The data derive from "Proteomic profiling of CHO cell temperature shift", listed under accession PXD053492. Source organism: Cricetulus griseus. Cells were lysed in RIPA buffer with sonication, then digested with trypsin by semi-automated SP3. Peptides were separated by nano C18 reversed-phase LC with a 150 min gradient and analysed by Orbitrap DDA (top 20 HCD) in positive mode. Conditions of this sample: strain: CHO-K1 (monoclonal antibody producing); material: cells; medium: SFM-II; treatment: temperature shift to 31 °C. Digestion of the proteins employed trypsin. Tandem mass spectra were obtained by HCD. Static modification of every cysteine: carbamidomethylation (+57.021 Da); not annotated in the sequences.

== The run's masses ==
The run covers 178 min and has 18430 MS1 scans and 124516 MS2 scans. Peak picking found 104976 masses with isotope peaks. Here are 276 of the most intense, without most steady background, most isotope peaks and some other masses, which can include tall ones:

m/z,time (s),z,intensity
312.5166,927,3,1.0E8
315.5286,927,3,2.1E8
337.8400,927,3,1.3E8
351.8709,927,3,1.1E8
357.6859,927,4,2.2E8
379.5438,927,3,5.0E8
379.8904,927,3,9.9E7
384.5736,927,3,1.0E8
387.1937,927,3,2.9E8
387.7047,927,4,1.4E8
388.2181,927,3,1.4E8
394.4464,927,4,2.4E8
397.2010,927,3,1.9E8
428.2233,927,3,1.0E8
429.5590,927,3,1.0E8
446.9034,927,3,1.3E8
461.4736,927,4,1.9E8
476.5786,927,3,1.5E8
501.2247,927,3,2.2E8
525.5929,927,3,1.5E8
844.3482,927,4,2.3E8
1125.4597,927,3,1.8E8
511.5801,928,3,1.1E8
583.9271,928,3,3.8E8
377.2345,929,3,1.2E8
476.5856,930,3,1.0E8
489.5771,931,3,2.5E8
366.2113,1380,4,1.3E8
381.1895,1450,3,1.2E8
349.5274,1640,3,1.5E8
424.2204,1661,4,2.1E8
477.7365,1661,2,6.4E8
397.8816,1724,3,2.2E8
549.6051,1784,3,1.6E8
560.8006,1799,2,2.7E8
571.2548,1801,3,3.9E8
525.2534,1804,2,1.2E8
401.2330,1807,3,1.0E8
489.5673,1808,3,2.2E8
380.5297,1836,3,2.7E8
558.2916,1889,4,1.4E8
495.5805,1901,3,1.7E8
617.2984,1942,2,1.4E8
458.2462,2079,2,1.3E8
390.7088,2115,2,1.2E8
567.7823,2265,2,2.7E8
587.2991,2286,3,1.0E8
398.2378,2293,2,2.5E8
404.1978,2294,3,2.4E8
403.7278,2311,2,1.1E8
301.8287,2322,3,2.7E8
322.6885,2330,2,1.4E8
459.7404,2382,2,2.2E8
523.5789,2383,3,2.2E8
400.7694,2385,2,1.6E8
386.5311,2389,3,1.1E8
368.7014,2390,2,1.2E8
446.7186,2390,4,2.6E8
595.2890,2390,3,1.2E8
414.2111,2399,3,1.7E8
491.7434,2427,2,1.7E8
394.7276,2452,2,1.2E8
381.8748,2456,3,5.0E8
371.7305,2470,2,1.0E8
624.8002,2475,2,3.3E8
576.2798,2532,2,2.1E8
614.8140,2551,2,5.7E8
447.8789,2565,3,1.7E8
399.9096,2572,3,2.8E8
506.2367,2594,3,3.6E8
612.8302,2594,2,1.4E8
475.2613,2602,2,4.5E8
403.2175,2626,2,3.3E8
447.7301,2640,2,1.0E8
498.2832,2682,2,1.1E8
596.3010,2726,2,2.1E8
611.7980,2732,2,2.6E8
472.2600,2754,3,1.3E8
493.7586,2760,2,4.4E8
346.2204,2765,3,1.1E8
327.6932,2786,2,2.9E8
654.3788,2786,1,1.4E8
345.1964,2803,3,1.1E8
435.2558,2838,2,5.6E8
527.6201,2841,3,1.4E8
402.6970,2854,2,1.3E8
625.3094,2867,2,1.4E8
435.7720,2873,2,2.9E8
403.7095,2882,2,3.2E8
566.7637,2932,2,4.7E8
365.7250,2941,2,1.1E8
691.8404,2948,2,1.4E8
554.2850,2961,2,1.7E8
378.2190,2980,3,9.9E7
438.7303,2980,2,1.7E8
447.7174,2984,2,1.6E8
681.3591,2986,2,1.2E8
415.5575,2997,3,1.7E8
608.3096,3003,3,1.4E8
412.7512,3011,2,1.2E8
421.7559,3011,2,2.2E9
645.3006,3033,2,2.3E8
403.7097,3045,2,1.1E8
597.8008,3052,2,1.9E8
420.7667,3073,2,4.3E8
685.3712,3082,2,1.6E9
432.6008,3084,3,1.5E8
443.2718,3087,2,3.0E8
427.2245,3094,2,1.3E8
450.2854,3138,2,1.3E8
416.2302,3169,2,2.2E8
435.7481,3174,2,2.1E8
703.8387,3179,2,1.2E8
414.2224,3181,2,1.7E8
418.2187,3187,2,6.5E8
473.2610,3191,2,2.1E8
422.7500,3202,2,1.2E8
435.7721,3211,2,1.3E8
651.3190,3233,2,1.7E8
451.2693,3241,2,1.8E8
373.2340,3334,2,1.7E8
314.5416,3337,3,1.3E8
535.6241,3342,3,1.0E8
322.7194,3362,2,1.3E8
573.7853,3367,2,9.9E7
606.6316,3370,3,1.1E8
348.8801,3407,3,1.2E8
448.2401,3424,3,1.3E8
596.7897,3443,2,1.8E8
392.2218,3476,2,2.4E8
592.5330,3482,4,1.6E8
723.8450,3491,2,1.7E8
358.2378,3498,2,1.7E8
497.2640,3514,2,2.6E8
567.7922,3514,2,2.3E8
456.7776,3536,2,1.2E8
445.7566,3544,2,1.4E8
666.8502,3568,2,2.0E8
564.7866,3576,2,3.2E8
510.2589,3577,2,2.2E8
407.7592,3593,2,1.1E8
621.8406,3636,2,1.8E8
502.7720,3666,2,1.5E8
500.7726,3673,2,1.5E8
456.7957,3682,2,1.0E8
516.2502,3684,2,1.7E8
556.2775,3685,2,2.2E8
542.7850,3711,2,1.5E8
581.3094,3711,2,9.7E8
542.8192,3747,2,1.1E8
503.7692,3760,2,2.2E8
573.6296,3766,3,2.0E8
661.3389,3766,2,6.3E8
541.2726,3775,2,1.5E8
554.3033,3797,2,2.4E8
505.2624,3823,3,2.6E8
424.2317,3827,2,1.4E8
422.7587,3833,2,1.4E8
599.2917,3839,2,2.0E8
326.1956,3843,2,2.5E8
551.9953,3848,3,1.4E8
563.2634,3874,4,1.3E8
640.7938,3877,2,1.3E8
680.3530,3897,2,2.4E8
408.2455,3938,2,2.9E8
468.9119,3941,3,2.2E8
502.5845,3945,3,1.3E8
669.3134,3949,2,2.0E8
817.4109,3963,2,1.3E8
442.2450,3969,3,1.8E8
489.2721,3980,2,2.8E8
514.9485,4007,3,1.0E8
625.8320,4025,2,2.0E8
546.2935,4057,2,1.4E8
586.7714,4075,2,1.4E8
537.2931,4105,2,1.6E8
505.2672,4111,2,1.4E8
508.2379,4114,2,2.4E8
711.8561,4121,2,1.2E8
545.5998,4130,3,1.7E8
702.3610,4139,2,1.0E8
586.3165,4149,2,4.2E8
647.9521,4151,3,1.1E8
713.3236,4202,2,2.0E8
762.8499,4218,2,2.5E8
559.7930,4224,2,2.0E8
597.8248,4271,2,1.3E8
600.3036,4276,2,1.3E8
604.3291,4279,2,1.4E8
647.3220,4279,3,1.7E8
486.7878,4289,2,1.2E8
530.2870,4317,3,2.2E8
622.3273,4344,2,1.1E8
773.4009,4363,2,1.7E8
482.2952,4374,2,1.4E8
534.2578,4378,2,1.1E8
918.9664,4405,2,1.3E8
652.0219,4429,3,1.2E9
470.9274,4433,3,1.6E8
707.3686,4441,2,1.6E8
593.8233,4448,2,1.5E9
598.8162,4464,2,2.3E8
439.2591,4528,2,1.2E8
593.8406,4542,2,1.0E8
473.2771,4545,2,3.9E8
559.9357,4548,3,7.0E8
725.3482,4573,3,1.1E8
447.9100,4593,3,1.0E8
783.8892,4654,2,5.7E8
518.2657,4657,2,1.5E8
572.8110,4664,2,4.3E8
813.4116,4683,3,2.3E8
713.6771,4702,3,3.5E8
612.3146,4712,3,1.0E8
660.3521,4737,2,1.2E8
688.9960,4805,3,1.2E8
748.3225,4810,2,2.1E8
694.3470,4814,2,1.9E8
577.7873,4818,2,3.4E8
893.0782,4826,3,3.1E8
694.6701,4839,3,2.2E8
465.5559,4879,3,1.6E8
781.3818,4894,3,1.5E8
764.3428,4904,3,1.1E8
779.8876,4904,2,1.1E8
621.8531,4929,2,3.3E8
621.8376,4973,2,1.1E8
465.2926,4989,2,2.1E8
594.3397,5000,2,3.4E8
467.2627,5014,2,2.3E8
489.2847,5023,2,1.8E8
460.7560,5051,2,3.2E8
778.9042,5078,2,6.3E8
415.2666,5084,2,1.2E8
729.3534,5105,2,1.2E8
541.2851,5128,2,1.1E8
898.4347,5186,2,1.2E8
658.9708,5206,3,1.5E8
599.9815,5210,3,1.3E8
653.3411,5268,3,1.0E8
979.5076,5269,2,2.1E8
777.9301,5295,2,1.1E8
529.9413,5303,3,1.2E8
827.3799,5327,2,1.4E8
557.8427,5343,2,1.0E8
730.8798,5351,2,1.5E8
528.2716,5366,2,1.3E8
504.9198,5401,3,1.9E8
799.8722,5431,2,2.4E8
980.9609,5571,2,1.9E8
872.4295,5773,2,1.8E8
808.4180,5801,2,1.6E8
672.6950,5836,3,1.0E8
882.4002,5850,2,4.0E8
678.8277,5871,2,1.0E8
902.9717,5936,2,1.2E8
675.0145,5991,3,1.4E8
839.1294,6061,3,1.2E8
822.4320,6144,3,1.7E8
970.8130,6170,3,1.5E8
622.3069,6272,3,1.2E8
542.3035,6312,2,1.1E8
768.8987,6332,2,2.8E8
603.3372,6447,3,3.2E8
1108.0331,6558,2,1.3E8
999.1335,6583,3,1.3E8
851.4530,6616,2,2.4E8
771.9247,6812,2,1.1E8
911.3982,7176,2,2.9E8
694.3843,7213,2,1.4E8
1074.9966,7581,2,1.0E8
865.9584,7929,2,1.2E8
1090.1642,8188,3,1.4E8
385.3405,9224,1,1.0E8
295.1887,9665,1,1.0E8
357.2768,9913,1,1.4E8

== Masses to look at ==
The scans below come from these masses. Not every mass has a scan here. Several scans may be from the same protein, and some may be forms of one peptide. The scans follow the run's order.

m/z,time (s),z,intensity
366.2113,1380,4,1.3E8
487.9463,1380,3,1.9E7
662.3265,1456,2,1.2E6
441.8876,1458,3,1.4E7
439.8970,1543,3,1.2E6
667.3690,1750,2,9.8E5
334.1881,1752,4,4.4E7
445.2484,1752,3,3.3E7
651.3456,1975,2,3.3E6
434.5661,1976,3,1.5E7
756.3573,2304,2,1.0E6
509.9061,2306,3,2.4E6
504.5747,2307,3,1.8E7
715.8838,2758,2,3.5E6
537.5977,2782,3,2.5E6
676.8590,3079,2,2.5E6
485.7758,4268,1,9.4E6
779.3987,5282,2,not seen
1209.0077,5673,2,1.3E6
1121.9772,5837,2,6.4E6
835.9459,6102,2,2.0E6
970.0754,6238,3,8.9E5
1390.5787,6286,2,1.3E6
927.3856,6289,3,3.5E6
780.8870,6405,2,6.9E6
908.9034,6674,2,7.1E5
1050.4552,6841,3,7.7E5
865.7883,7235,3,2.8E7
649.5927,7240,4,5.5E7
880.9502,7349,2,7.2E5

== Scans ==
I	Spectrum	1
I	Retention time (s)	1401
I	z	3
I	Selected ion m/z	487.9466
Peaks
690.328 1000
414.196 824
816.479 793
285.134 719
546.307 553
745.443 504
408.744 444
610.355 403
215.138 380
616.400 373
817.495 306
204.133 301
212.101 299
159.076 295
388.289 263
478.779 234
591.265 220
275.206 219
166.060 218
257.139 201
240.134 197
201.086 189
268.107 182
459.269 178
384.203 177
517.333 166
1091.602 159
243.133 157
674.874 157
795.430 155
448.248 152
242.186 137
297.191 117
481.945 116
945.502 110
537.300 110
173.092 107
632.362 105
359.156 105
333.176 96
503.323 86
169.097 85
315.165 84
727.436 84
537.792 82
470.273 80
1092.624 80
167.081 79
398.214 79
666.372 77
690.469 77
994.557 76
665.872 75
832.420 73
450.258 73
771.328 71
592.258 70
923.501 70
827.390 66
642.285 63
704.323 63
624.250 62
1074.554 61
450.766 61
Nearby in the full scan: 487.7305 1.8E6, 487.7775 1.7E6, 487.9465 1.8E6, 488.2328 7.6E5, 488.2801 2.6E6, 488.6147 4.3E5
Matches:
#1 LEKPAKYEDIKK (confidence 0.99)
From: Glyceraldehyde-3-phosphate dehydrogenase (GAPDH, P17244)
Ions assigned:
ion	m/z
a2	215.14
b2	243.13
y2	275.21
int. KPA	297.19
y3	388.29
y6^2	398.21
parent-H2O^3	481.95
y4	503.32
y9-H2O^2	537.30
y9-NH3^2	537.79
y9^2	546.31
y10^2	610.36
y5	632.36
y11-H2O^2	665.87
y11-NH3^2	666.37
y11^2	674.87
int. PAKYED	704.32
y6	795.43
y8	994.56
b9	1074.55
y9	1091.60
Likely also present: FHVEEEGK, charge 2, m/z 487.73; its peaks: y2 204.13, b2 285.13, y3 333.18, b3 384.20, y5 591.27, b5 642.29, y6 690.33, b6 771.33, y7 827.39

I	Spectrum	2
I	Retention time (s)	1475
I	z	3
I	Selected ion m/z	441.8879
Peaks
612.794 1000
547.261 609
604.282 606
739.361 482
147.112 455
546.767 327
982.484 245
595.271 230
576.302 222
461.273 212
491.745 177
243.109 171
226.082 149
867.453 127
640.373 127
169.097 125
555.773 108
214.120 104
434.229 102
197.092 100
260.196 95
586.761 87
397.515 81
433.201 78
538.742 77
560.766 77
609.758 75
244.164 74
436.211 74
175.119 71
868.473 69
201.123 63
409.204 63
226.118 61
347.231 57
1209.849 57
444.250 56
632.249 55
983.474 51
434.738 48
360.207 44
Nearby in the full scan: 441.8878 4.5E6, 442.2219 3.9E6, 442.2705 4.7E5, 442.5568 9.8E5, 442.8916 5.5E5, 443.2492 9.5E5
Matches:
#1 VNQDKYDNSLK (confidence 0.99)
From: Glyceraldehyde-3-phosphate dehydrogenase (GAPDH, P17244)
Ions assigned:
ion	m/z
y1	147.11
b2-NH3	197.09
int. SL	201.12
b2	214.12
int. NQ	243.11
y2	260.20
y3	347.23
y7^2	434.23
parent-NH3^3	436.21
y4-NH3	444.25
y4	461.27
y8^2	491.75
y9-H2O^2	546.77
y9-NH3^2	547.26
y9^2	555.77
y5	576.30
y10-NH3^2	604.28
y10^2	612.79
y6	739.36
y7	867.45
y8	982.48

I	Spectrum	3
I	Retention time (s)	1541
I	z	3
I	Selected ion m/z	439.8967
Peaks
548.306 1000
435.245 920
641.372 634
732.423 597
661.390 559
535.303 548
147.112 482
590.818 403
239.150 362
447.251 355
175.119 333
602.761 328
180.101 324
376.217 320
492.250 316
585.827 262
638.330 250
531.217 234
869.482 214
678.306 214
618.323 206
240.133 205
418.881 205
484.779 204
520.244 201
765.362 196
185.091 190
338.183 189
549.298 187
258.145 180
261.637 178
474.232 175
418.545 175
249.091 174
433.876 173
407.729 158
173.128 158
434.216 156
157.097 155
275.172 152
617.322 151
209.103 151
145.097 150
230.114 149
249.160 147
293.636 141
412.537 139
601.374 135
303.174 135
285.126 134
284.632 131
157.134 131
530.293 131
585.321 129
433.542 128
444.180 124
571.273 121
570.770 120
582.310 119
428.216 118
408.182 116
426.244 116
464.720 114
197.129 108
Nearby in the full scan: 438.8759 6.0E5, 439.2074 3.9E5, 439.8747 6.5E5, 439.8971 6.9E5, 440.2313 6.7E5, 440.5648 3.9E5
Matches:
#1 M[+15.9949]TTVHAITATQK (confidence 0.99)
From: Glyceraldehyde-3-phosphate dehydrogenase (GAPDH, P17244)
Ions assigned:
ion	m/z
y1	147.11
y3-NH3^2	180.10
b2-CH4SO	185.09
int. HA	209.10
int. TQ	230.11
b2	249.09
y2-NH3	258.15
y2	275.17
b5-H2O^2	284.63
b5^2	293.64
int. TVH	338.18
y3	376.22
y8-H2O^2	426.24
y8^2	435.25
y4	447.25
y9^2	484.78
y5-H2O	530.29
y10^2	535.30
y5	548.31
y11^2	585.83
y6	661.39
y7	732.42
y8	869.48

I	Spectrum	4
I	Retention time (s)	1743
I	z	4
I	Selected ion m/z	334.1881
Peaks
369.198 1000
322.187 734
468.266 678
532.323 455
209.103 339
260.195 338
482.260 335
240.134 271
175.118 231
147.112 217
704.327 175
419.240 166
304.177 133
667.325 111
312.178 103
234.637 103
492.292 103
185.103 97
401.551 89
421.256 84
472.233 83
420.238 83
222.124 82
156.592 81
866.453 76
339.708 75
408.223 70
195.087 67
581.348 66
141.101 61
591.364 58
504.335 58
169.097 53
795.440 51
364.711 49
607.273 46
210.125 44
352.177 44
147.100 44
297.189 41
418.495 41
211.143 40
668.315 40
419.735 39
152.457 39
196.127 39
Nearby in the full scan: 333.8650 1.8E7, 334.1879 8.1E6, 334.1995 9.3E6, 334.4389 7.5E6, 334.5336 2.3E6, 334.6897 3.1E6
Against scan 1, this peptide measures about 128.09 Da lighter. Moved by the same mass, divided by the ion's charge: scan 1's y2 to 147.11 (y1 here), y3 to 260.20 (y2 here), y6 to 667.33 (y5 here), y8 to 866.45 (y7 here), y9^2 to 482.26 (y8^2 here).
Matches:
#1 LEKPAKYEDIK (confidence 0.99)
From: Glyceraldehyde-3-phosphate dehydrogenase (GAPDH, P17244)
Ions assigned:
ion	m/z
y1	147.11
y2	260.20
y8^2	482.26
y5	667.33
y7	866.45
Likely also present: HALPLVGHR, charge 3, m/z 333.87; its peaks: y1 175.12, b2 209.10, y2 312.18, b3 322.19, y3 369.20, b4 419.24, y4 468.27, b5 532.32, y5 581.35

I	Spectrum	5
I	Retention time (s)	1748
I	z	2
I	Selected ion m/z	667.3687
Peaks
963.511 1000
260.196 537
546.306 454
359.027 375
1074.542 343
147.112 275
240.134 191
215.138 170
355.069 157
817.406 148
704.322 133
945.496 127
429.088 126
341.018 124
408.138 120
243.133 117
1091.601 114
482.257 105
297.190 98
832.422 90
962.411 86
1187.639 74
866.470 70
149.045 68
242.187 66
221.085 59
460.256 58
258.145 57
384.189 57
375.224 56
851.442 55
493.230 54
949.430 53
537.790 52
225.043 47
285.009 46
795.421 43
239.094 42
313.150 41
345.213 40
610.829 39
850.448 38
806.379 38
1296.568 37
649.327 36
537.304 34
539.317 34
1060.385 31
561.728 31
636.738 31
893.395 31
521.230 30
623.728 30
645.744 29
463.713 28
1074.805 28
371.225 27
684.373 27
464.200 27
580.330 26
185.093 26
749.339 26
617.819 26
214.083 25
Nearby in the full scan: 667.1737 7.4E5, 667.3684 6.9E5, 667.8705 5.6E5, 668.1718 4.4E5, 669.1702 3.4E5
The same neutral mass as scan 4, in a different charge state and at about the same time. The peaks in common include that scan's y1, y2 and y8^2.
Matches:
#1 LEKPAKYEDIK (confidence 0.99)
From: Glyceraldehyde-3-phosphate dehydrogenase (GAPDH, P17244)
Ions assigned:
ion	m/z
y1	147.11
a2	215.14
int. EK-H2O	240.13
y2-H2O	242.19
b2	243.13
int. EK	258.15
y2	260.20
int. KPA	297.19
b3	371.23
y3	375.22
int. YED	408.14
int. PAKY	460.26
y8^2	482.26
y9-H2O^2	537.30
y9-NH3^2	537.79
b5	539.32
y9^2	546.31
y10^2	610.83
int. PAKYED	704.32
y6	795.42
y8-H2O	945.50
y8	963.51
b9	1074.54
y9	1091.60

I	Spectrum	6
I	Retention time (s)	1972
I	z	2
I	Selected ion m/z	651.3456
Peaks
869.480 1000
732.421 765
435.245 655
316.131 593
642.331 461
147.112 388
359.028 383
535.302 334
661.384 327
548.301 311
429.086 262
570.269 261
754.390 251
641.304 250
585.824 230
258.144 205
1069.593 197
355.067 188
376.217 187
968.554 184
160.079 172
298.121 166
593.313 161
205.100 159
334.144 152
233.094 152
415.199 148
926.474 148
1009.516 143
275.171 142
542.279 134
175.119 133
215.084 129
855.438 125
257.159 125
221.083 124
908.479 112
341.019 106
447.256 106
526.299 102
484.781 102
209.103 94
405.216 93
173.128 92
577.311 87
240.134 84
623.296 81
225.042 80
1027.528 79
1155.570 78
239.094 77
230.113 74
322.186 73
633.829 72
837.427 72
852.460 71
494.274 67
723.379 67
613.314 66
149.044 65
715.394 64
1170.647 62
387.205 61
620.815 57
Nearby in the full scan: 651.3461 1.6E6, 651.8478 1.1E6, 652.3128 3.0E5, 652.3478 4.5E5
Relative to scan 3, this peptide measures about 15.99 Da lighter. Recurring here: that scan's y5, y6, y7, y8, y8^2, y9^2, y10^2 and y11^2. Moved by the same mass: that scan's b2 to 233.09.
Matches:
#1 MTTVHAITATQK (confidence 0.99)
From: Glyceraldehyde-3-phosphate dehydrogenase (GAPDH, P17244)
Ions assigned:
ion	m/z
y1	147.11
a2	205.10
int. HA	209.10
b2-H2O	215.08
int. TQ	230.11
b2	233.09
y2-H2O	257.16
y2-NH3	258.14
y2	275.17
b3-H2O	316.13
int. HAI	322.19
b3	334.14
y3	376.22
b4-H2O	415.20
y8^2	435.25
y4	447.26
y9^2	484.78
y10-H2O^2	526.30
y10^2	535.30
y5	548.30
b5	570.27
y11-NH3^2	577.31
y11^2	585.82
a6	613.31
b6-H2O	623.30
b6	641.30
y6	661.38
y7-NH3	715.39
y7	732.42
b7	754.39
b8-H2O	837.43
y8-NH3	852.46
b8	855.44
y8	869.48
b9	926.47
y9	968.55
b10-H2O	1009.52
b10	1027.53
y10	1069.59
b11	1155.57
y11	1170.65

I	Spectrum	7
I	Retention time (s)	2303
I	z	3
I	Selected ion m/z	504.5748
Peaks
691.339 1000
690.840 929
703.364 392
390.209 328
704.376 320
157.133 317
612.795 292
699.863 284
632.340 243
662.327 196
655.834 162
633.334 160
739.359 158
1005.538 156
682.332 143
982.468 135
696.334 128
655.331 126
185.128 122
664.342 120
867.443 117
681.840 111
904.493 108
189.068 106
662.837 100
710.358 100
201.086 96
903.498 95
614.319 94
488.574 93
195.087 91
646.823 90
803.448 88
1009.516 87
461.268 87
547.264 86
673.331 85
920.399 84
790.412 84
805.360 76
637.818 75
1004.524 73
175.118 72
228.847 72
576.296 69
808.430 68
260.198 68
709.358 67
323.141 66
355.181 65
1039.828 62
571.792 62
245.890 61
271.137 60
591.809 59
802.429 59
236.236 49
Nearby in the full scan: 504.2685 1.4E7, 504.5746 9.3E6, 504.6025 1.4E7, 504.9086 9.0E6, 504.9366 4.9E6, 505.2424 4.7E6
Against scan 2, this peptide measures about 188.06 Da heavier. Shared peaks include that scan's y2, y4, y5, y6, y7, y8 and y10^2.
Matches:
#1 MGVNQDKYDNSLK (confidence 0.99)
From: Glyceraldehyde-3-phosphate dehydrogenase (GAPDH, P17244)
Ions assigned:
ion	m/z
b2	189.07
y2	260.20
int. GVN	271.14
y4	461.27
y9-NH3^2	547.26
y5	576.30
y10^2	612.80
y11^2	662.33
y12-H2O^2	681.84
y12-NH3^2	682.33
y12^2	690.84
y12^2 M+1	691.34
y6	739.36
y7	867.44
y8	982.47

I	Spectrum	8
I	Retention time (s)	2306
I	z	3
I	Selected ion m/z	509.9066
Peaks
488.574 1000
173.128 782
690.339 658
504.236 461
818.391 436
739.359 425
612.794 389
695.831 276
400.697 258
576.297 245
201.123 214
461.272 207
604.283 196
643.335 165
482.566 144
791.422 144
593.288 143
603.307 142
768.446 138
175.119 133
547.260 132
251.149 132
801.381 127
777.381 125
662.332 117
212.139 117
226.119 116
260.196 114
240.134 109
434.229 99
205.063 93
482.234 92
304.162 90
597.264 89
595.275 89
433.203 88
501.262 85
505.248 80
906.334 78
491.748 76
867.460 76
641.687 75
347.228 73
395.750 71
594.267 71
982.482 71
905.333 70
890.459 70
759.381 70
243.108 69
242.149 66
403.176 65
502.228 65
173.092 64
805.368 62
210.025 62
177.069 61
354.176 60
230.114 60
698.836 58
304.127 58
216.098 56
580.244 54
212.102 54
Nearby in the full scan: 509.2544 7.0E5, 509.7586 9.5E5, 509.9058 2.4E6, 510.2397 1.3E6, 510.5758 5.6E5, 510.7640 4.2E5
Against scan 7, the neutral mass is about 16.00 Da heavier. Recurring here: that scan's y2, y4, y5, y6, y7, y8, y10^2 and y11^2. Moved by the same mass: scan 7's b2 to 205.06.
Matches:
#1 M[+15.9949]GVNQDKYDNSLK (confidence 0.99)
From: Glyceraldehyde-3-phosphate dehydrogenase (GAPDH, P17244)
Ions assigned:
ion	m/z
a2	177.07
b2	205.06
b3-CH4SO	240.13
y2	260.20
b3	304.13
y3	347.23
b4-CH4SO	354.18
y7^2	434.23
y4	461.27
b5-CH4SO	482.23
parent-CH4SO^3	488.57
y8^2	491.75
parent-NH3^3	504.24
y9-NH3^2	547.26
y5	576.30
b6-CH4SO	597.26
y10-NH3^2	604.28
y10^2	612.79
y11^2	662.33
y6	739.36
y7	867.46
y8	982.48

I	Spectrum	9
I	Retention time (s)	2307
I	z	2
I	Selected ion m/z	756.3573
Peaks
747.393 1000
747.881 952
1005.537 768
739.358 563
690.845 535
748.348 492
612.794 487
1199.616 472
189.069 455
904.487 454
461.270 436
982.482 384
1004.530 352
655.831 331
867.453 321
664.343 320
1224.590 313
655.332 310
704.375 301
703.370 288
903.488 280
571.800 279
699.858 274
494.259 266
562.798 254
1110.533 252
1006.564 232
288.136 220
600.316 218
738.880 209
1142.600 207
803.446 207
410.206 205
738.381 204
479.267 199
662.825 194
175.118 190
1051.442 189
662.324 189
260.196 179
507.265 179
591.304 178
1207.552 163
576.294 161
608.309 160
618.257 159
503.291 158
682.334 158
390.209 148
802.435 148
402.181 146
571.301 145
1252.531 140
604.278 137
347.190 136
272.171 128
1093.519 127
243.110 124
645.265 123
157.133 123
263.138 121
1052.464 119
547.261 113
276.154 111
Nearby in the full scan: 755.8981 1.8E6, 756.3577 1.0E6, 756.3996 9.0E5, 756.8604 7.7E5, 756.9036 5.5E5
Same neutral mass as scan 7, in a different charge state and at about the same time. The peaks in common include scan 7's y4, y5, y6, y7, y8, y10^2, y11^2 and y12^2.
Matches:
#1 MGVNQDKYDNSLK (confidence 0.99)
From: Glyceraldehyde-3-phosphate dehydrogenase (GAPDH, P17244)
Ions assigned:
ion	m/z
b2	189.07
y2	260.20
b3	288.14
b4	402.18
y4	461.27
y9-NH3^2	547.26
y5	576.29
y10-NH3^2	604.28
y10^2	612.79
b11-NH3^2	618.26
b6	645.27
y11^2	662.32
y11^2 M+1	662.83
y12-NH3^2	682.33
y12^2	690.85
y6	739.36
y7	867.45
y8	982.48
b9	1051.44
y9-NH3	1093.52
y9	1110.53
y10-NH3	1207.55
y10	1224.59
b11	1252.53

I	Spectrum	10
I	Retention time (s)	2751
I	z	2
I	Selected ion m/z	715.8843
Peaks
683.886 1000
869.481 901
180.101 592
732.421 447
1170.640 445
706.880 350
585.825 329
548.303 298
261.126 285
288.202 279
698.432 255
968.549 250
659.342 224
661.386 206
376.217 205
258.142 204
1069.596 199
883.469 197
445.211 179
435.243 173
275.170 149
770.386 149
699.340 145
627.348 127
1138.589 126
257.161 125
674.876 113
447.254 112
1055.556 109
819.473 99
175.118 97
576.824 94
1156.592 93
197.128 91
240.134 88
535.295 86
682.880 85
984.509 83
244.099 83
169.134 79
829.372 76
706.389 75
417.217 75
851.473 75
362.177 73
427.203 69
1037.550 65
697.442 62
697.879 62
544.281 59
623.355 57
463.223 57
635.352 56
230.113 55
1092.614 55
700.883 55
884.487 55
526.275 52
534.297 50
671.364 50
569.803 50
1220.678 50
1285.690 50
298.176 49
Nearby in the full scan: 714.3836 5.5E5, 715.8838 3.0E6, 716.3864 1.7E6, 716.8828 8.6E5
Compared with scan 3, the neutral mass is about 113.09 Da heavier. Recurring here: scan 3's y4, y5, y6, y7, y8, y8^2, y10^2 and y11^2. Shifted by that mass: that scan's b2 to 362.18 (b3 here).
Matches:
#1 LM[+15.9949]TTVHAITATQK (confidence 0.99)
From: Glyceraldehyde-3-phosphate dehydrogenase (GAPDH, P17244)
Ions assigned:
ion	m/z
b2-CH4SO	197.13
int. TQ	230.11
y2-H2O	257.16
y2-NH3	258.14
b2	261.13
y2	275.17
b3-CH4SO	298.18
b3	362.18
y3	376.22
y8^2	435.24
b4-H2O	445.21
y4	447.25
b4	463.22
y10^2	535.30
b5-H2O	544.28
y5	548.30
b11-H2O^2	569.80
y11-H2O^2	576.82
y11^2	585.83
y12-CH4SO^2	627.35
b6-CH4SO	635.35
y12^2	659.34
y6	661.39
parent-CH4SO^2	683.89
b6	699.34
b7-CH4SO	706.39
parent-H2O^2	706.88
y7	732.42
b7	770.39
b8-CH4SO	819.47
y8-H2O	851.47
y8	869.48
b8	883.47
y9	968.55
b9	984.51
b10-H2O	1037.55
b10	1055.56
y10	1069.60
b11-H2O	1138.59
b11	1156.59
y11	1170.64

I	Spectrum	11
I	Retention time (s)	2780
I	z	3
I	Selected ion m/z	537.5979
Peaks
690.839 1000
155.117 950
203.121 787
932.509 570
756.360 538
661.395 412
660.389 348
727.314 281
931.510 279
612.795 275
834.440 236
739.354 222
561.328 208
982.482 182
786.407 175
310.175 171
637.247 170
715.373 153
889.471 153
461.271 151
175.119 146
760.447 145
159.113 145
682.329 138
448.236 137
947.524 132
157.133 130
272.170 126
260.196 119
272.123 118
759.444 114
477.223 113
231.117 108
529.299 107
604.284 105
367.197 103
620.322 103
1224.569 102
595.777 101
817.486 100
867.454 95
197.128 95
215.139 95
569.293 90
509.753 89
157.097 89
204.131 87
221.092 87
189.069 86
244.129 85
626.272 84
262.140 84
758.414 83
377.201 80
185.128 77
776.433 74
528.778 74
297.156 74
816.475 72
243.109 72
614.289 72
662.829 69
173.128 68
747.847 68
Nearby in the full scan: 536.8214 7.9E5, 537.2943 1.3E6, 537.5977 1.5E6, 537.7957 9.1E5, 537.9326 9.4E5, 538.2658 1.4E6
Relative to scan 7, the neutral mass is about 99.07 Da heavier. Shared peaks include that scan's y2, y4, y6, y7, y8, y10^2 and y12^2.
Matches:
#1 VMGVNQDKYDNSLK (confidence 0.99)
From: Glyceraldehyde-3-phosphate dehydrogenase (GAPDH, P17244)
Ions assigned:
ion	m/z
a2	203.12
b2	231.12
y2	260.20
y4	461.27
y10-NH3^2	604.28
y10^2	612.80
y12-NH3^2	682.33
y12^2	690.84
y6	739.35
y13-NH3^2	747.85
y13^2	756.36
y7	867.45
y8	982.48

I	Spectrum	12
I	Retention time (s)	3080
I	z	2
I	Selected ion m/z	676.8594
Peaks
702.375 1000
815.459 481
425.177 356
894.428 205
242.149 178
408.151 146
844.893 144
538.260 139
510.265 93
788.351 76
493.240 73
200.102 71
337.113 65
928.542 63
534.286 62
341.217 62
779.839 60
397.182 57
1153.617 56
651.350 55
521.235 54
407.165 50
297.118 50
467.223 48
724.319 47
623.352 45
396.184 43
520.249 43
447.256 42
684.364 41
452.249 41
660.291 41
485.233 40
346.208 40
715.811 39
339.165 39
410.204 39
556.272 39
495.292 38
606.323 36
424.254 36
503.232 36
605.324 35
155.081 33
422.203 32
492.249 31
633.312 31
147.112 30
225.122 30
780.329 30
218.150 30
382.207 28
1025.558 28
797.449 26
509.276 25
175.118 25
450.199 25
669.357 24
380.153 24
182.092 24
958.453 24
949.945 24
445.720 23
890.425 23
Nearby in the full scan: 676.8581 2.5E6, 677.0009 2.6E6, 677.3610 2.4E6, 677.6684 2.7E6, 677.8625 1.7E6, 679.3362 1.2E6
Matches:
#1 GAAQN[-17.0265]IIPASTGAAK (confidence 0.60)
#2 GAAQ[-17.0265]NIIPASTGAAK (confidence 0.15)
From: Glyceraldehyde-3-phosphate dehydrogenase (GAPDH, P17244), if the peptide is right
Ions assigned (first sequence):
ion	m/z
y1	147.11
b3-H2O	182.09
b3	200.10
y2	218.15
int. AQN[-17.0265]	297.12
int. QN[-17.0265]I	339.17
y4	346.21
a5	397.18
b5-H2O	407.17
b5-NH3	408.15
int. AQN[-17.0265]I	410.20
b5	425.18
y5	447.26
int. QN[-17.0265]II	452.25
int. PASTGA	485.23
a6	510.27
b6-H2O	520.25
b6-NH3	521.24
y6	534.29
b6	538.26
y7	605.32
a7	623.35
b7	651.35
y8-H2O	684.36
y8	702.38
y9-H2O	797.45
y9	815.46
y10	928.54
y11	1025.56
y12	1153.62

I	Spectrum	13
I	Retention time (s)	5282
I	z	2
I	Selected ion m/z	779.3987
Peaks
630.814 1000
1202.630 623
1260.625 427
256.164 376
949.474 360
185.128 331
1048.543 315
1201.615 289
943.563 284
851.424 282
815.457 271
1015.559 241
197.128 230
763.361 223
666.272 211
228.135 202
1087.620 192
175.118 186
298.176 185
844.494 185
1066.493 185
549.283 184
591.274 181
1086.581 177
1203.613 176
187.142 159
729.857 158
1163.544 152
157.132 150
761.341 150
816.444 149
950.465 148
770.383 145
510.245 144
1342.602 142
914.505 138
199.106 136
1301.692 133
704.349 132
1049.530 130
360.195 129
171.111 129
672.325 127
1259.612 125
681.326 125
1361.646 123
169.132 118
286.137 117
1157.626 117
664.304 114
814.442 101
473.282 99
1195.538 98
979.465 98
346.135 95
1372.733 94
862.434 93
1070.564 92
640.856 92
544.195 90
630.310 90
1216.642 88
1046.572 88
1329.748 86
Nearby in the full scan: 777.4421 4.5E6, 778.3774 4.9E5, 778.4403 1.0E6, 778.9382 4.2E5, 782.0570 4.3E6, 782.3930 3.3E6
Matches:
#1 VPTPDVSVVDLTCR (confidence 0.99)
From: Glyceraldehyde-3-phosphate dehydrogenase (GAPDH, P17244) (or a close relative)
Ions assigned:
ion	m/z
a2	169.13
y1	175.12
b2	197.13
b3	298.18
y4	549.28
y11^2	630.81
y5	664.30
y12-H2O^2	672.33
y13^2	729.86
parent-H2O^2	770.38
y7	862.43
y8	949.47
y9	1048.54
y11	1260.63
y12	1361.65

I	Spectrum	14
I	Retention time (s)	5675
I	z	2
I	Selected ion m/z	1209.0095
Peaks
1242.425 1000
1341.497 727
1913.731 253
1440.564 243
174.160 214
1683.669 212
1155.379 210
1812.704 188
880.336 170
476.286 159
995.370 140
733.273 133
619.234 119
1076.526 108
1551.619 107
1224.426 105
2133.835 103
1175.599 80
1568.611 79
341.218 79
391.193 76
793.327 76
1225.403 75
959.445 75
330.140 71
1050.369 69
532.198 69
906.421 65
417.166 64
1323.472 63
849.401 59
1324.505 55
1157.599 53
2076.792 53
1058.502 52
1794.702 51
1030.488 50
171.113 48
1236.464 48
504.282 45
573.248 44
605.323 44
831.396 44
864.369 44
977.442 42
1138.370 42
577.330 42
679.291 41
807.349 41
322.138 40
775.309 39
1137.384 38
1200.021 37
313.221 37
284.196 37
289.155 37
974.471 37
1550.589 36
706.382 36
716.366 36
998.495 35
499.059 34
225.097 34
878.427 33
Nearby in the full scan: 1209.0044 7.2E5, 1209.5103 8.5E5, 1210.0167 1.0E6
Matches:
#1 GILGYTEDQVVSCDFNSDSHSS (confidence 0.99)
From: Glyceraldehyde-3-phosphate dehydrogenase (GAPDH, P17244)
Ions assigned:
ion	m/z
b2	171.11
int. SH	225.10
b3	284.20
a4	313.22
int. GYT	322.14
y3	330.14
b4	341.22
y4	417.17
a5	476.29
b5	504.28
y5	532.20
a6	577.33
b6	605.32
y6	619.23
b7-H2O	716.37
y7	733.27
b8-H2O	831.40
b8	849.40
y8	880.34
b9-H2O	959.45
b9	977.44
y9	995.37
b10-H2O	1058.50
b10	1076.53
y10-H2O	1137.38
y10-NH3	1138.37
y10	1155.38
b11-H2O	1157.60
b11	1175.60
parent-H2O^2	1200.02
y11-H2O	1224.43
y11-NH3	1225.40
y11	1242.43
y12-H2O	1323.47
y12	1341.50
y13	1440.56
y14-H2O	1550.59
y14-NH3	1551.62
y14	1568.61
y15	1683.67
y16-H2O	1794.70
y16	1812.70
y17	1913.73
y18	2076.79
y19	2133.84

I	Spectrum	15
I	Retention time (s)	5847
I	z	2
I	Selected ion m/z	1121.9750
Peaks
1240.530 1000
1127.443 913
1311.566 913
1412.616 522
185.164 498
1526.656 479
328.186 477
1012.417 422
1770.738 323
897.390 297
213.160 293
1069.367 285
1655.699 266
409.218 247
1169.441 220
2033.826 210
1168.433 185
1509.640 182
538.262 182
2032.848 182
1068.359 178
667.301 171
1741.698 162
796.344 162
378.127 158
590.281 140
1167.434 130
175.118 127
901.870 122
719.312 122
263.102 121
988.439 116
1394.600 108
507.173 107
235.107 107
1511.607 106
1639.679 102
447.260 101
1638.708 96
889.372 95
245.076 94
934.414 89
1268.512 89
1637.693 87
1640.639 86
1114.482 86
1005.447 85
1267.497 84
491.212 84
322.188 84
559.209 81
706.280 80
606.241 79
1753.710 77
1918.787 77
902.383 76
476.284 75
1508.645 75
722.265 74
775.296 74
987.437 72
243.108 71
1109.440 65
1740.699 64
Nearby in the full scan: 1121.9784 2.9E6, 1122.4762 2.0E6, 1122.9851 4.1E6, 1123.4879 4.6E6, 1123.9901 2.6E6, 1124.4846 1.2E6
Compared with scan 14, the neutral mass is about 174.07 Da lighter. Moved by the same mass: scan 14's y7 to 559.21 (y5 here), y8 to 706.28 (y6 here), y11 to 1068.36 (y9 here), y12 to 1167.43 (y10 here).
Matches:
#1 GILGYTEDQVVSCDFNSDSH (confidence 0.70)
From: Glyceraldehyde-3-phosphate dehydrogenase (GAPDH, P17244), if the peptide is right
Ions assigned:
ion	m/z
y2	243.11
y5	559.21
y6	706.28
y9	1068.36
y10	1167.43
y10 M+1	1168.43
y10 M+2	1169.44

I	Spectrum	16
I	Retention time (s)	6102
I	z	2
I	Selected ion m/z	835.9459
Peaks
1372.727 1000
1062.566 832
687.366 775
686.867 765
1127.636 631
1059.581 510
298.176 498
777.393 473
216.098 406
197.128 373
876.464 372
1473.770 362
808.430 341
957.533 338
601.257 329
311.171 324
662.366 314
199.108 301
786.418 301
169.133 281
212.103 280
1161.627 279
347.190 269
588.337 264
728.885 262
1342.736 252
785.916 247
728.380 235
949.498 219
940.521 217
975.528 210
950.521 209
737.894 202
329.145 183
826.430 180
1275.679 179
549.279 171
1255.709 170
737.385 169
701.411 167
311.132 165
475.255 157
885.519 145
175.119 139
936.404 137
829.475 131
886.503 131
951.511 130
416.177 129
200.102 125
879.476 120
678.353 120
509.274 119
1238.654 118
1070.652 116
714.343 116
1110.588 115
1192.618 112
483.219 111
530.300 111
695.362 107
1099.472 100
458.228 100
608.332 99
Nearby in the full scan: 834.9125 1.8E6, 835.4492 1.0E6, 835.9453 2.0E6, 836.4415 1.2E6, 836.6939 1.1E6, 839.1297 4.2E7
Against scan 13, this peptide measures about 113.09 Da heavier. Recurring here: that scan's b2 and b3. Shifted by that mass: scan 13's y4 to 662.37 (y5 here), y5 to 777.39 (y6 here), y7 to 975.53 (y8 here), y8 to 1062.57 (y9 here), y9 to 1161.63 (y10 here).
Matches:
#1 VPTPDVSVVDLTCRL (confidence 0.90)
From: Glyceraldehyde-3-phosphate dehydrogenase (GAPDH, P17244) (or a close relative)
Ions assigned:
ion	m/z
a2	169.13
b2	197.13
b3	298.18
y4	549.28
y5	662.37
b7-H2O	678.35
y12^2	687.37
y13-H2O^2	728.89
y13^2	737.89
y6	777.39
y14^2	786.42
y7	876.46
y8-H2O	957.53
y8	975.53
y9	1062.57
y10	1161.63

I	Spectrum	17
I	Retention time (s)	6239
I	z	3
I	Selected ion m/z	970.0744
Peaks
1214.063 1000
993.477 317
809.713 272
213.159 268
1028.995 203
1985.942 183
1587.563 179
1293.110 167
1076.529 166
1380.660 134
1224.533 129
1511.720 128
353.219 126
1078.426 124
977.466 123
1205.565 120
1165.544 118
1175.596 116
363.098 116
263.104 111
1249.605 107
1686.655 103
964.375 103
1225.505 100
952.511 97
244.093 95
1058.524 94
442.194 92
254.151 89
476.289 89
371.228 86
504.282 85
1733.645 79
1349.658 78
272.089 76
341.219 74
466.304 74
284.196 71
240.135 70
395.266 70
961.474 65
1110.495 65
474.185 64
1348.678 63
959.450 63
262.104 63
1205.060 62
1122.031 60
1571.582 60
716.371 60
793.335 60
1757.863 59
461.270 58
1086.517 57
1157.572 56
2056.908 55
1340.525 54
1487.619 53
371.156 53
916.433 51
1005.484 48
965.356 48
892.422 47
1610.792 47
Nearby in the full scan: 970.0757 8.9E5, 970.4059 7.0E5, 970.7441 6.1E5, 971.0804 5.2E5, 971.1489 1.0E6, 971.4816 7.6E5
Relative to scan 14, this peptide measures about 491.20 Da heavier. Shared peaks include that scan's b3, b4, b5, b10 and b11. Shifted by that mass: that scan's y11 to 1733.65 (y16 here).
Matches:
#1 GILGYTEDQVVSCDFNSDSHSSTFDAG (confidence 0.90)
From: Glyceraldehyde-3-phosphate dehydrogenase (GAPDH, P17244)
Ions assigned:
ion	m/z
y3-H2O	244.09
y3	262.10
b3	284.20
b4	341.22
a5	476.29
b5	504.28
b9-H2O	959.45
b9	977.47
b10-H2O	1058.52
b10	1076.53
b11	1175.60
y16	1733.65

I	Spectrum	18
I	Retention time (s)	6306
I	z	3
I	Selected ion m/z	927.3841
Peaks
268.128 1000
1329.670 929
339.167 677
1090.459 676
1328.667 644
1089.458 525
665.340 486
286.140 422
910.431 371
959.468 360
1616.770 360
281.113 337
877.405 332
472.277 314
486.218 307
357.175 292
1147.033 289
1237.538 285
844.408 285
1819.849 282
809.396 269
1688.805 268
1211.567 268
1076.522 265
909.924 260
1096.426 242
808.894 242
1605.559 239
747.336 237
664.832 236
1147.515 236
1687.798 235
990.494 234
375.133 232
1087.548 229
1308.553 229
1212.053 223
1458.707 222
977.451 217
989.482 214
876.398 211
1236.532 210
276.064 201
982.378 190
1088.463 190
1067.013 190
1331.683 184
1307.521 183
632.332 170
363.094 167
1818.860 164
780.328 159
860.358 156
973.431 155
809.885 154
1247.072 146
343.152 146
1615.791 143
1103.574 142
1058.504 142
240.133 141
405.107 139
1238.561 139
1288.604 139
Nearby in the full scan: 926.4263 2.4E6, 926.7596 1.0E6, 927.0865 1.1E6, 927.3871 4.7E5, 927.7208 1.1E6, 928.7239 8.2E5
Compared with scan 17, the neutral mass is about 128.07 Da lighter. The peaks in common include scan 17's b9 and b10. Shifted by that mass: scan 17's y16 to 1605.56 (y14 here).
Matches:
#1 GILGYTEDQVVSCDFNSDSHSSTFD (confidence 0.90)
From: Glyceraldehyde-3-phosphate dehydrogenase (GAPDH, P17244)
Ions assigned:
ion	m/z
y2	281.11
y7	780.33
b9	977.45
y9	982.38
b10-H2O	1058.50
b10	1076.52
y10	1096.43
y14	1605.56

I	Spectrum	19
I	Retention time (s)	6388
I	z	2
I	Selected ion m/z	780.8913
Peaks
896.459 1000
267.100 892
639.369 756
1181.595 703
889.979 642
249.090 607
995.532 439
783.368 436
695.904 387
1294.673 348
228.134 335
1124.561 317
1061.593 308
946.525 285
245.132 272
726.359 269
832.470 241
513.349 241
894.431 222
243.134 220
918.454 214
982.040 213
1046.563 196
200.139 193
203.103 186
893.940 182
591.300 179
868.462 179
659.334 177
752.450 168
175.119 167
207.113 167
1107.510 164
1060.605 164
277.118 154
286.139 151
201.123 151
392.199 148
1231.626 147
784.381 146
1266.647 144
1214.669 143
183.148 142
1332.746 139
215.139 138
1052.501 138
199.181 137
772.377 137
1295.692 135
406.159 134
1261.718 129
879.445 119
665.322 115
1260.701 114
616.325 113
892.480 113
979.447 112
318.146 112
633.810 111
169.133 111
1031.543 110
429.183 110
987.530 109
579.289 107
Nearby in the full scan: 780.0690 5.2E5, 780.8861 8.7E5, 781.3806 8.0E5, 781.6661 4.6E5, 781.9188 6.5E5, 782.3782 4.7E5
Matches:
#1 VIHDNFGIVEGLM[+15.9949]T (confidence 0.99)
From: Glyceraldehyde-3-phosphate dehydrogenase (GAPDH, P17244)
Ions assigned:
ion	m/z
y2-CH4SO	203.10
y2-H2O	249.09
y2	267.10
int. VEG	286.14
int. GLM[+15.9949]	318.15
b7^2	392.20
b5	579.29
b11^2	591.30
y6	665.32
b6	726.36
parent-NH3^2	772.38
b7	783.37
a8	868.46
b8-NH3	879.45
b8	896.46
b9	995.53
b10	1124.56
b11	1181.60
b12	1294.67

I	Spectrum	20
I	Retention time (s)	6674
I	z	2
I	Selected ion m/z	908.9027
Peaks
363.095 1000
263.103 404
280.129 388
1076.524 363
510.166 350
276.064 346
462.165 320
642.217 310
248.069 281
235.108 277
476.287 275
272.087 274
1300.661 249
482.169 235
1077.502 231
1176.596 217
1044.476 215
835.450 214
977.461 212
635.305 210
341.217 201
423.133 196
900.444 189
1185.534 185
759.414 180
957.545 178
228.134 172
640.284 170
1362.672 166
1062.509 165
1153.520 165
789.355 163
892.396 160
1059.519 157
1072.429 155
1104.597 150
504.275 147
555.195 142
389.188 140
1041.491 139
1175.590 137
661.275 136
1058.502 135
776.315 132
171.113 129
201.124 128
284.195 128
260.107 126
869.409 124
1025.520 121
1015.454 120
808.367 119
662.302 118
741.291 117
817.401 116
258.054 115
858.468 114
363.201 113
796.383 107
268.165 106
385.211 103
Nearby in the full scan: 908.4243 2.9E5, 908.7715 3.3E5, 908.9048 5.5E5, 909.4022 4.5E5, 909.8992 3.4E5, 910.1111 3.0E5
Relative to scan 14, the neutral mass is about 600.21 Da lighter. Recurring here: scan 14's b2, b3, b4, b5, b9, b10 and b11. Moved by the same mass: scan 14's y8 to 280.13 (y2 here), y11 to 642.22 (y5 here), y12 to 741.29 (y6 here).
Matches:
#1 GILGYTEDQVVSCDFN (confidence 0.99)
From: Glyceraldehyde-3-phosphate dehydrogenase (GAPDH, P17244)
Ions assigned:
ion	m/z
b2	171.11
y2-NH3	263.10
y2	280.13
b3	284.20
b4	341.22
int. SCD	363.10
int. CDF	423.13
int. VSCD	462.17
a5	476.29
b5	504.28
int. SCDF	510.17
y4	555.20
y5	642.22
y6	741.29
b9	977.46
b10-H2O	1058.50
b10	1076.52
b11	1175.59

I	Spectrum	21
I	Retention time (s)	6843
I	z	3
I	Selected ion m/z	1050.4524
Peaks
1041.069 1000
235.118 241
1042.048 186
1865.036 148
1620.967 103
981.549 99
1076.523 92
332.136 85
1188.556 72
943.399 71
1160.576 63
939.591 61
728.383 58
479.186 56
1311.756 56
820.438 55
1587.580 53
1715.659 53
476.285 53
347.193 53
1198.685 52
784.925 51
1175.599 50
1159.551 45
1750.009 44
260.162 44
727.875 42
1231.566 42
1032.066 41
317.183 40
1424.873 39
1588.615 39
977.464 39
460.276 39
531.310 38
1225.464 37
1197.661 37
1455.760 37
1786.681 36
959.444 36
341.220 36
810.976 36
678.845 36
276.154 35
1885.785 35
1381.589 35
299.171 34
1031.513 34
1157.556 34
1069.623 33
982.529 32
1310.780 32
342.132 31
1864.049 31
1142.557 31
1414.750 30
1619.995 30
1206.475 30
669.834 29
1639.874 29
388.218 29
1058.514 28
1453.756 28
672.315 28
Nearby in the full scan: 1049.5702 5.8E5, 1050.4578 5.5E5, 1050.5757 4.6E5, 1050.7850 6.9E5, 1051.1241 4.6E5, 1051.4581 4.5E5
Compared with scan 17, the neutral mass is about 241.13 Da heavier. The peaks in common include scan 17's b4, b9, b10 and b11.
Matches:
#1 GILGYTEDQVVSCDFNSDSHSSTFDAGAGI (confidence 0.60)
From: Glyceraldehyde-3-phosphate dehydrogenase (GAPDH, P17244), if the peptide is right
Ions assigned:
ion	m/z
y3	260.16
y4-H2O	299.17
y4	317.18
b4	341.22
y5	388.22
b9-H2O	959.44
b9	977.46
b10-H2O	1058.51
b10	1076.52
b11	1175.60
b25^2	1381.59

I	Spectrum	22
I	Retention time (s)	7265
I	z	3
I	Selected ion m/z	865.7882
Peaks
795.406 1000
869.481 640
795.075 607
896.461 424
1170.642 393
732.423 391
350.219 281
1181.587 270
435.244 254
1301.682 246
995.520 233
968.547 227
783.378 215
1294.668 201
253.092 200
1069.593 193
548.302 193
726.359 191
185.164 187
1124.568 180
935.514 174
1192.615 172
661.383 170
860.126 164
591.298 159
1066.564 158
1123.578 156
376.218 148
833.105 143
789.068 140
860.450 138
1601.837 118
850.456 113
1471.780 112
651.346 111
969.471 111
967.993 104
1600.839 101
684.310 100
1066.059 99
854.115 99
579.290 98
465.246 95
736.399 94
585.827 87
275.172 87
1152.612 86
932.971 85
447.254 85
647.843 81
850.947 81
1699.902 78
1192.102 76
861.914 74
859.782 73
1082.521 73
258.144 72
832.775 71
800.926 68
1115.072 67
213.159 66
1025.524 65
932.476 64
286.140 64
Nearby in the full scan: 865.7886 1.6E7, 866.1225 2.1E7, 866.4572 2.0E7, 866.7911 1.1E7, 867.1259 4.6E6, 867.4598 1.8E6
Relative to scan 6, the neutral mass is about 1293.67 Da heavier. The peaks in common include that scan's y6, y7, y8, y8^2, y9, y10, y11 and y11^2.
Matches:
#1 VIHDNFGIVEGLMTTVHAITATQK (confidence 0.99)
From: Glyceraldehyde-3-phosphate dehydrogenase (GAPDH, P17244)
Ions assigned:
ion	m/z
a2	185.16
b2	213.16
int. HD	253.09
y2-NH3	258.14
y2	275.17
int. VEG	286.14
b3	350.22
y3	376.22
y8^2	435.24
y4	447.25
b4	465.25
y5	548.30
b5	579.29
y11^2	585.83
b11^2	591.30
b12^2	647.84
y12^2	651.35
y6	661.38
b6	726.36
y7	732.42
y14^2	736.40
b7	783.38
y22^3	795.08
y22^3 M+1	795.41
y15^2	800.93
y16^2	850.46
parent-H2O^3	859.78
parent-NH3^3	860.13
y8	869.48
b8	896.46
b17^2	932.48
b17^2 M+1	932.97
y18^2	935.51
b18^2	967.99
y9	968.55
b9	995.52
y20^2	1066.06
y20^2 M+1	1066.56
y10	1069.59
y21-NH3^2	1115.07
y21^2	1123.58
b10	1124.57
y11	1170.64
b11	1181.59
y22^2	1192.10
b12	1294.67
y12	1301.68
y14	1471.78
y15	1600.84
y15 M+1	1601.84
y16	1699.90

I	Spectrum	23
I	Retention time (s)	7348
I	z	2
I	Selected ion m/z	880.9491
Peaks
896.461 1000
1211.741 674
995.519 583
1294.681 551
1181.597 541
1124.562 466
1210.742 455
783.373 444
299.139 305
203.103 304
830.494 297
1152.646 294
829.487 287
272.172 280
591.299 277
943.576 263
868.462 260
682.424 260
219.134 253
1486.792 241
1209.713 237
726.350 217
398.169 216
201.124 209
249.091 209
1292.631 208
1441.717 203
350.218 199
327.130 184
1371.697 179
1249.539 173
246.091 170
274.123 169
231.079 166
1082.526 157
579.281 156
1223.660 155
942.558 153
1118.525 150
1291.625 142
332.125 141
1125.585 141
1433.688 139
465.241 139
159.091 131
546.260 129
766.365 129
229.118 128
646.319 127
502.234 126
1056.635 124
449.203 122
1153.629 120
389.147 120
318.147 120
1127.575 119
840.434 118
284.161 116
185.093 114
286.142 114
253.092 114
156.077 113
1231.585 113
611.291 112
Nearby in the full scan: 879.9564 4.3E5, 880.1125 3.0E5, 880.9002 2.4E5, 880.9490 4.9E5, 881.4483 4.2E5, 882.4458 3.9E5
Relative to scan 19, the neutral mass is about 200.12 Da heavier. Shared peaks include scan 19's b6, b7, b8, b9, b10, b11, b11^2 and b12.
Matches:
#1 VIHDNFGIVEGLM[+15.9949]TTV (confidence 0.99)
From: Glyceraldehyde-3-phosphate dehydrogenase (GAPDH, P17244)
Ions assigned:
ion	m/z
y2-H2O	201.12
y2	219.13
int. VEG	286.14
int. GLM[+15.9949]	318.15
b3	350.22
y4-H2O	449.20
b4	465.24
b5	579.28
b11^2	591.30
b6	726.35
y7	766.37
b7	783.37
a8	868.46
b8	896.46
b9	995.52
b10	1124.56
b11	1181.60
b12	1294.68
b13	1441.72

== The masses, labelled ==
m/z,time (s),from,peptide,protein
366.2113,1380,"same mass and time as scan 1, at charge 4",LEKPAKYEDIKK,GAPDH
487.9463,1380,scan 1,LEKPAKYEDIKK,GAPDH
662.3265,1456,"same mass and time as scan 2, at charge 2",VNQDKYDNSLK,GAPDH
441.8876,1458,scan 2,VNQDKYDNSLK,GAPDH
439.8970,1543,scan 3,M[+15.9949]TTVHAITATQK,GAPDH
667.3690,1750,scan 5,LEKPAKYEDIK,GAPDH
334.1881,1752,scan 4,LEKPAKYEDIK,GAPDH
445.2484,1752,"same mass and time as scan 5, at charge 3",LEKPAKYEDIK,GAPDH
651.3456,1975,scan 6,MTTVHAITATQK,GAPDH
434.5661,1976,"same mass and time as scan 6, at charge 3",MTTVHAITATQK,GAPDH
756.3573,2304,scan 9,MGVNQDKYDNSLK,GAPDH
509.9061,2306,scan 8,M[+15.9949]GVNQDKYDNSLK,GAPDH
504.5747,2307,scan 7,MGVNQDKYDNSLK,GAPDH
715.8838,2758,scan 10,LM[+15.9949]TTVHAITATQK,GAPDH
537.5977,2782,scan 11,VMGVNQDKYDNSLK,GAPDH
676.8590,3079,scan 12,GAAQN[-17.0265]IIPASTGAAK (uncertain),"GAPDH, if the peptide is right"
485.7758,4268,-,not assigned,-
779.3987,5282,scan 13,VPTPDVSVVDLTCR,GAPDH (or a close relative)
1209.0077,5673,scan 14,GILGYTEDQVVSCDFNSDSHSS,GAPDH
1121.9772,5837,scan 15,GILGYTEDQVVSCDFNSDSH (uncertain),"GAPDH, if the peptide is right"
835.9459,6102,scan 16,VPTPDVSVVDLTCRL,GAPDH (or a close relative)
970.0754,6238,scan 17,GILGYTEDQVVSCDFNSDSHSSTFDAG,GAPDH
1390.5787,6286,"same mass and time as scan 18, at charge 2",GILGYTEDQVVSCDFNSDSHSSTFD,GAPDH
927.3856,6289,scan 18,GILGYTEDQVVSCDFNSDSHSSTFD,GAPDH
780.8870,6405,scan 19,VIHDNFGIVEGLM[+15.9949]T,GAPDH
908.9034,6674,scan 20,GILGYTEDQVVSCDFN,GAPDH
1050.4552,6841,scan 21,GILGYTEDQVVSCDFNSDSHSSTFDAGAGI (uncertain),"GAPDH, if the peptide is right"
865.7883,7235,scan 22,VIHDNFGIVEGLMTTVHAITATQK,GAPDH
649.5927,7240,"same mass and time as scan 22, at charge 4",VIHDNFGIVEGLMTTVHAITATQK,GAPDH
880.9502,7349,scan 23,VIHDNFGIVEGLM[+15.9949]TTV,GAPDH

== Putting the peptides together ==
- Scans 1, 2, 3, 4, 5, 6, 7, 8, 9, 10, 11, 13, 14, 16, 17, 18, 19, 20, 22 and 23: 16 peptides of Glyceraldehyde-3-phosphate dehydrogenase (GAPDH, P17244). These scans cover residues 130-143, 161-184, 233-258 and 270-296 of its 333 residues. 2 of the peptides could also come from a close relative. Scans 12, 15 and 21 may belong here too.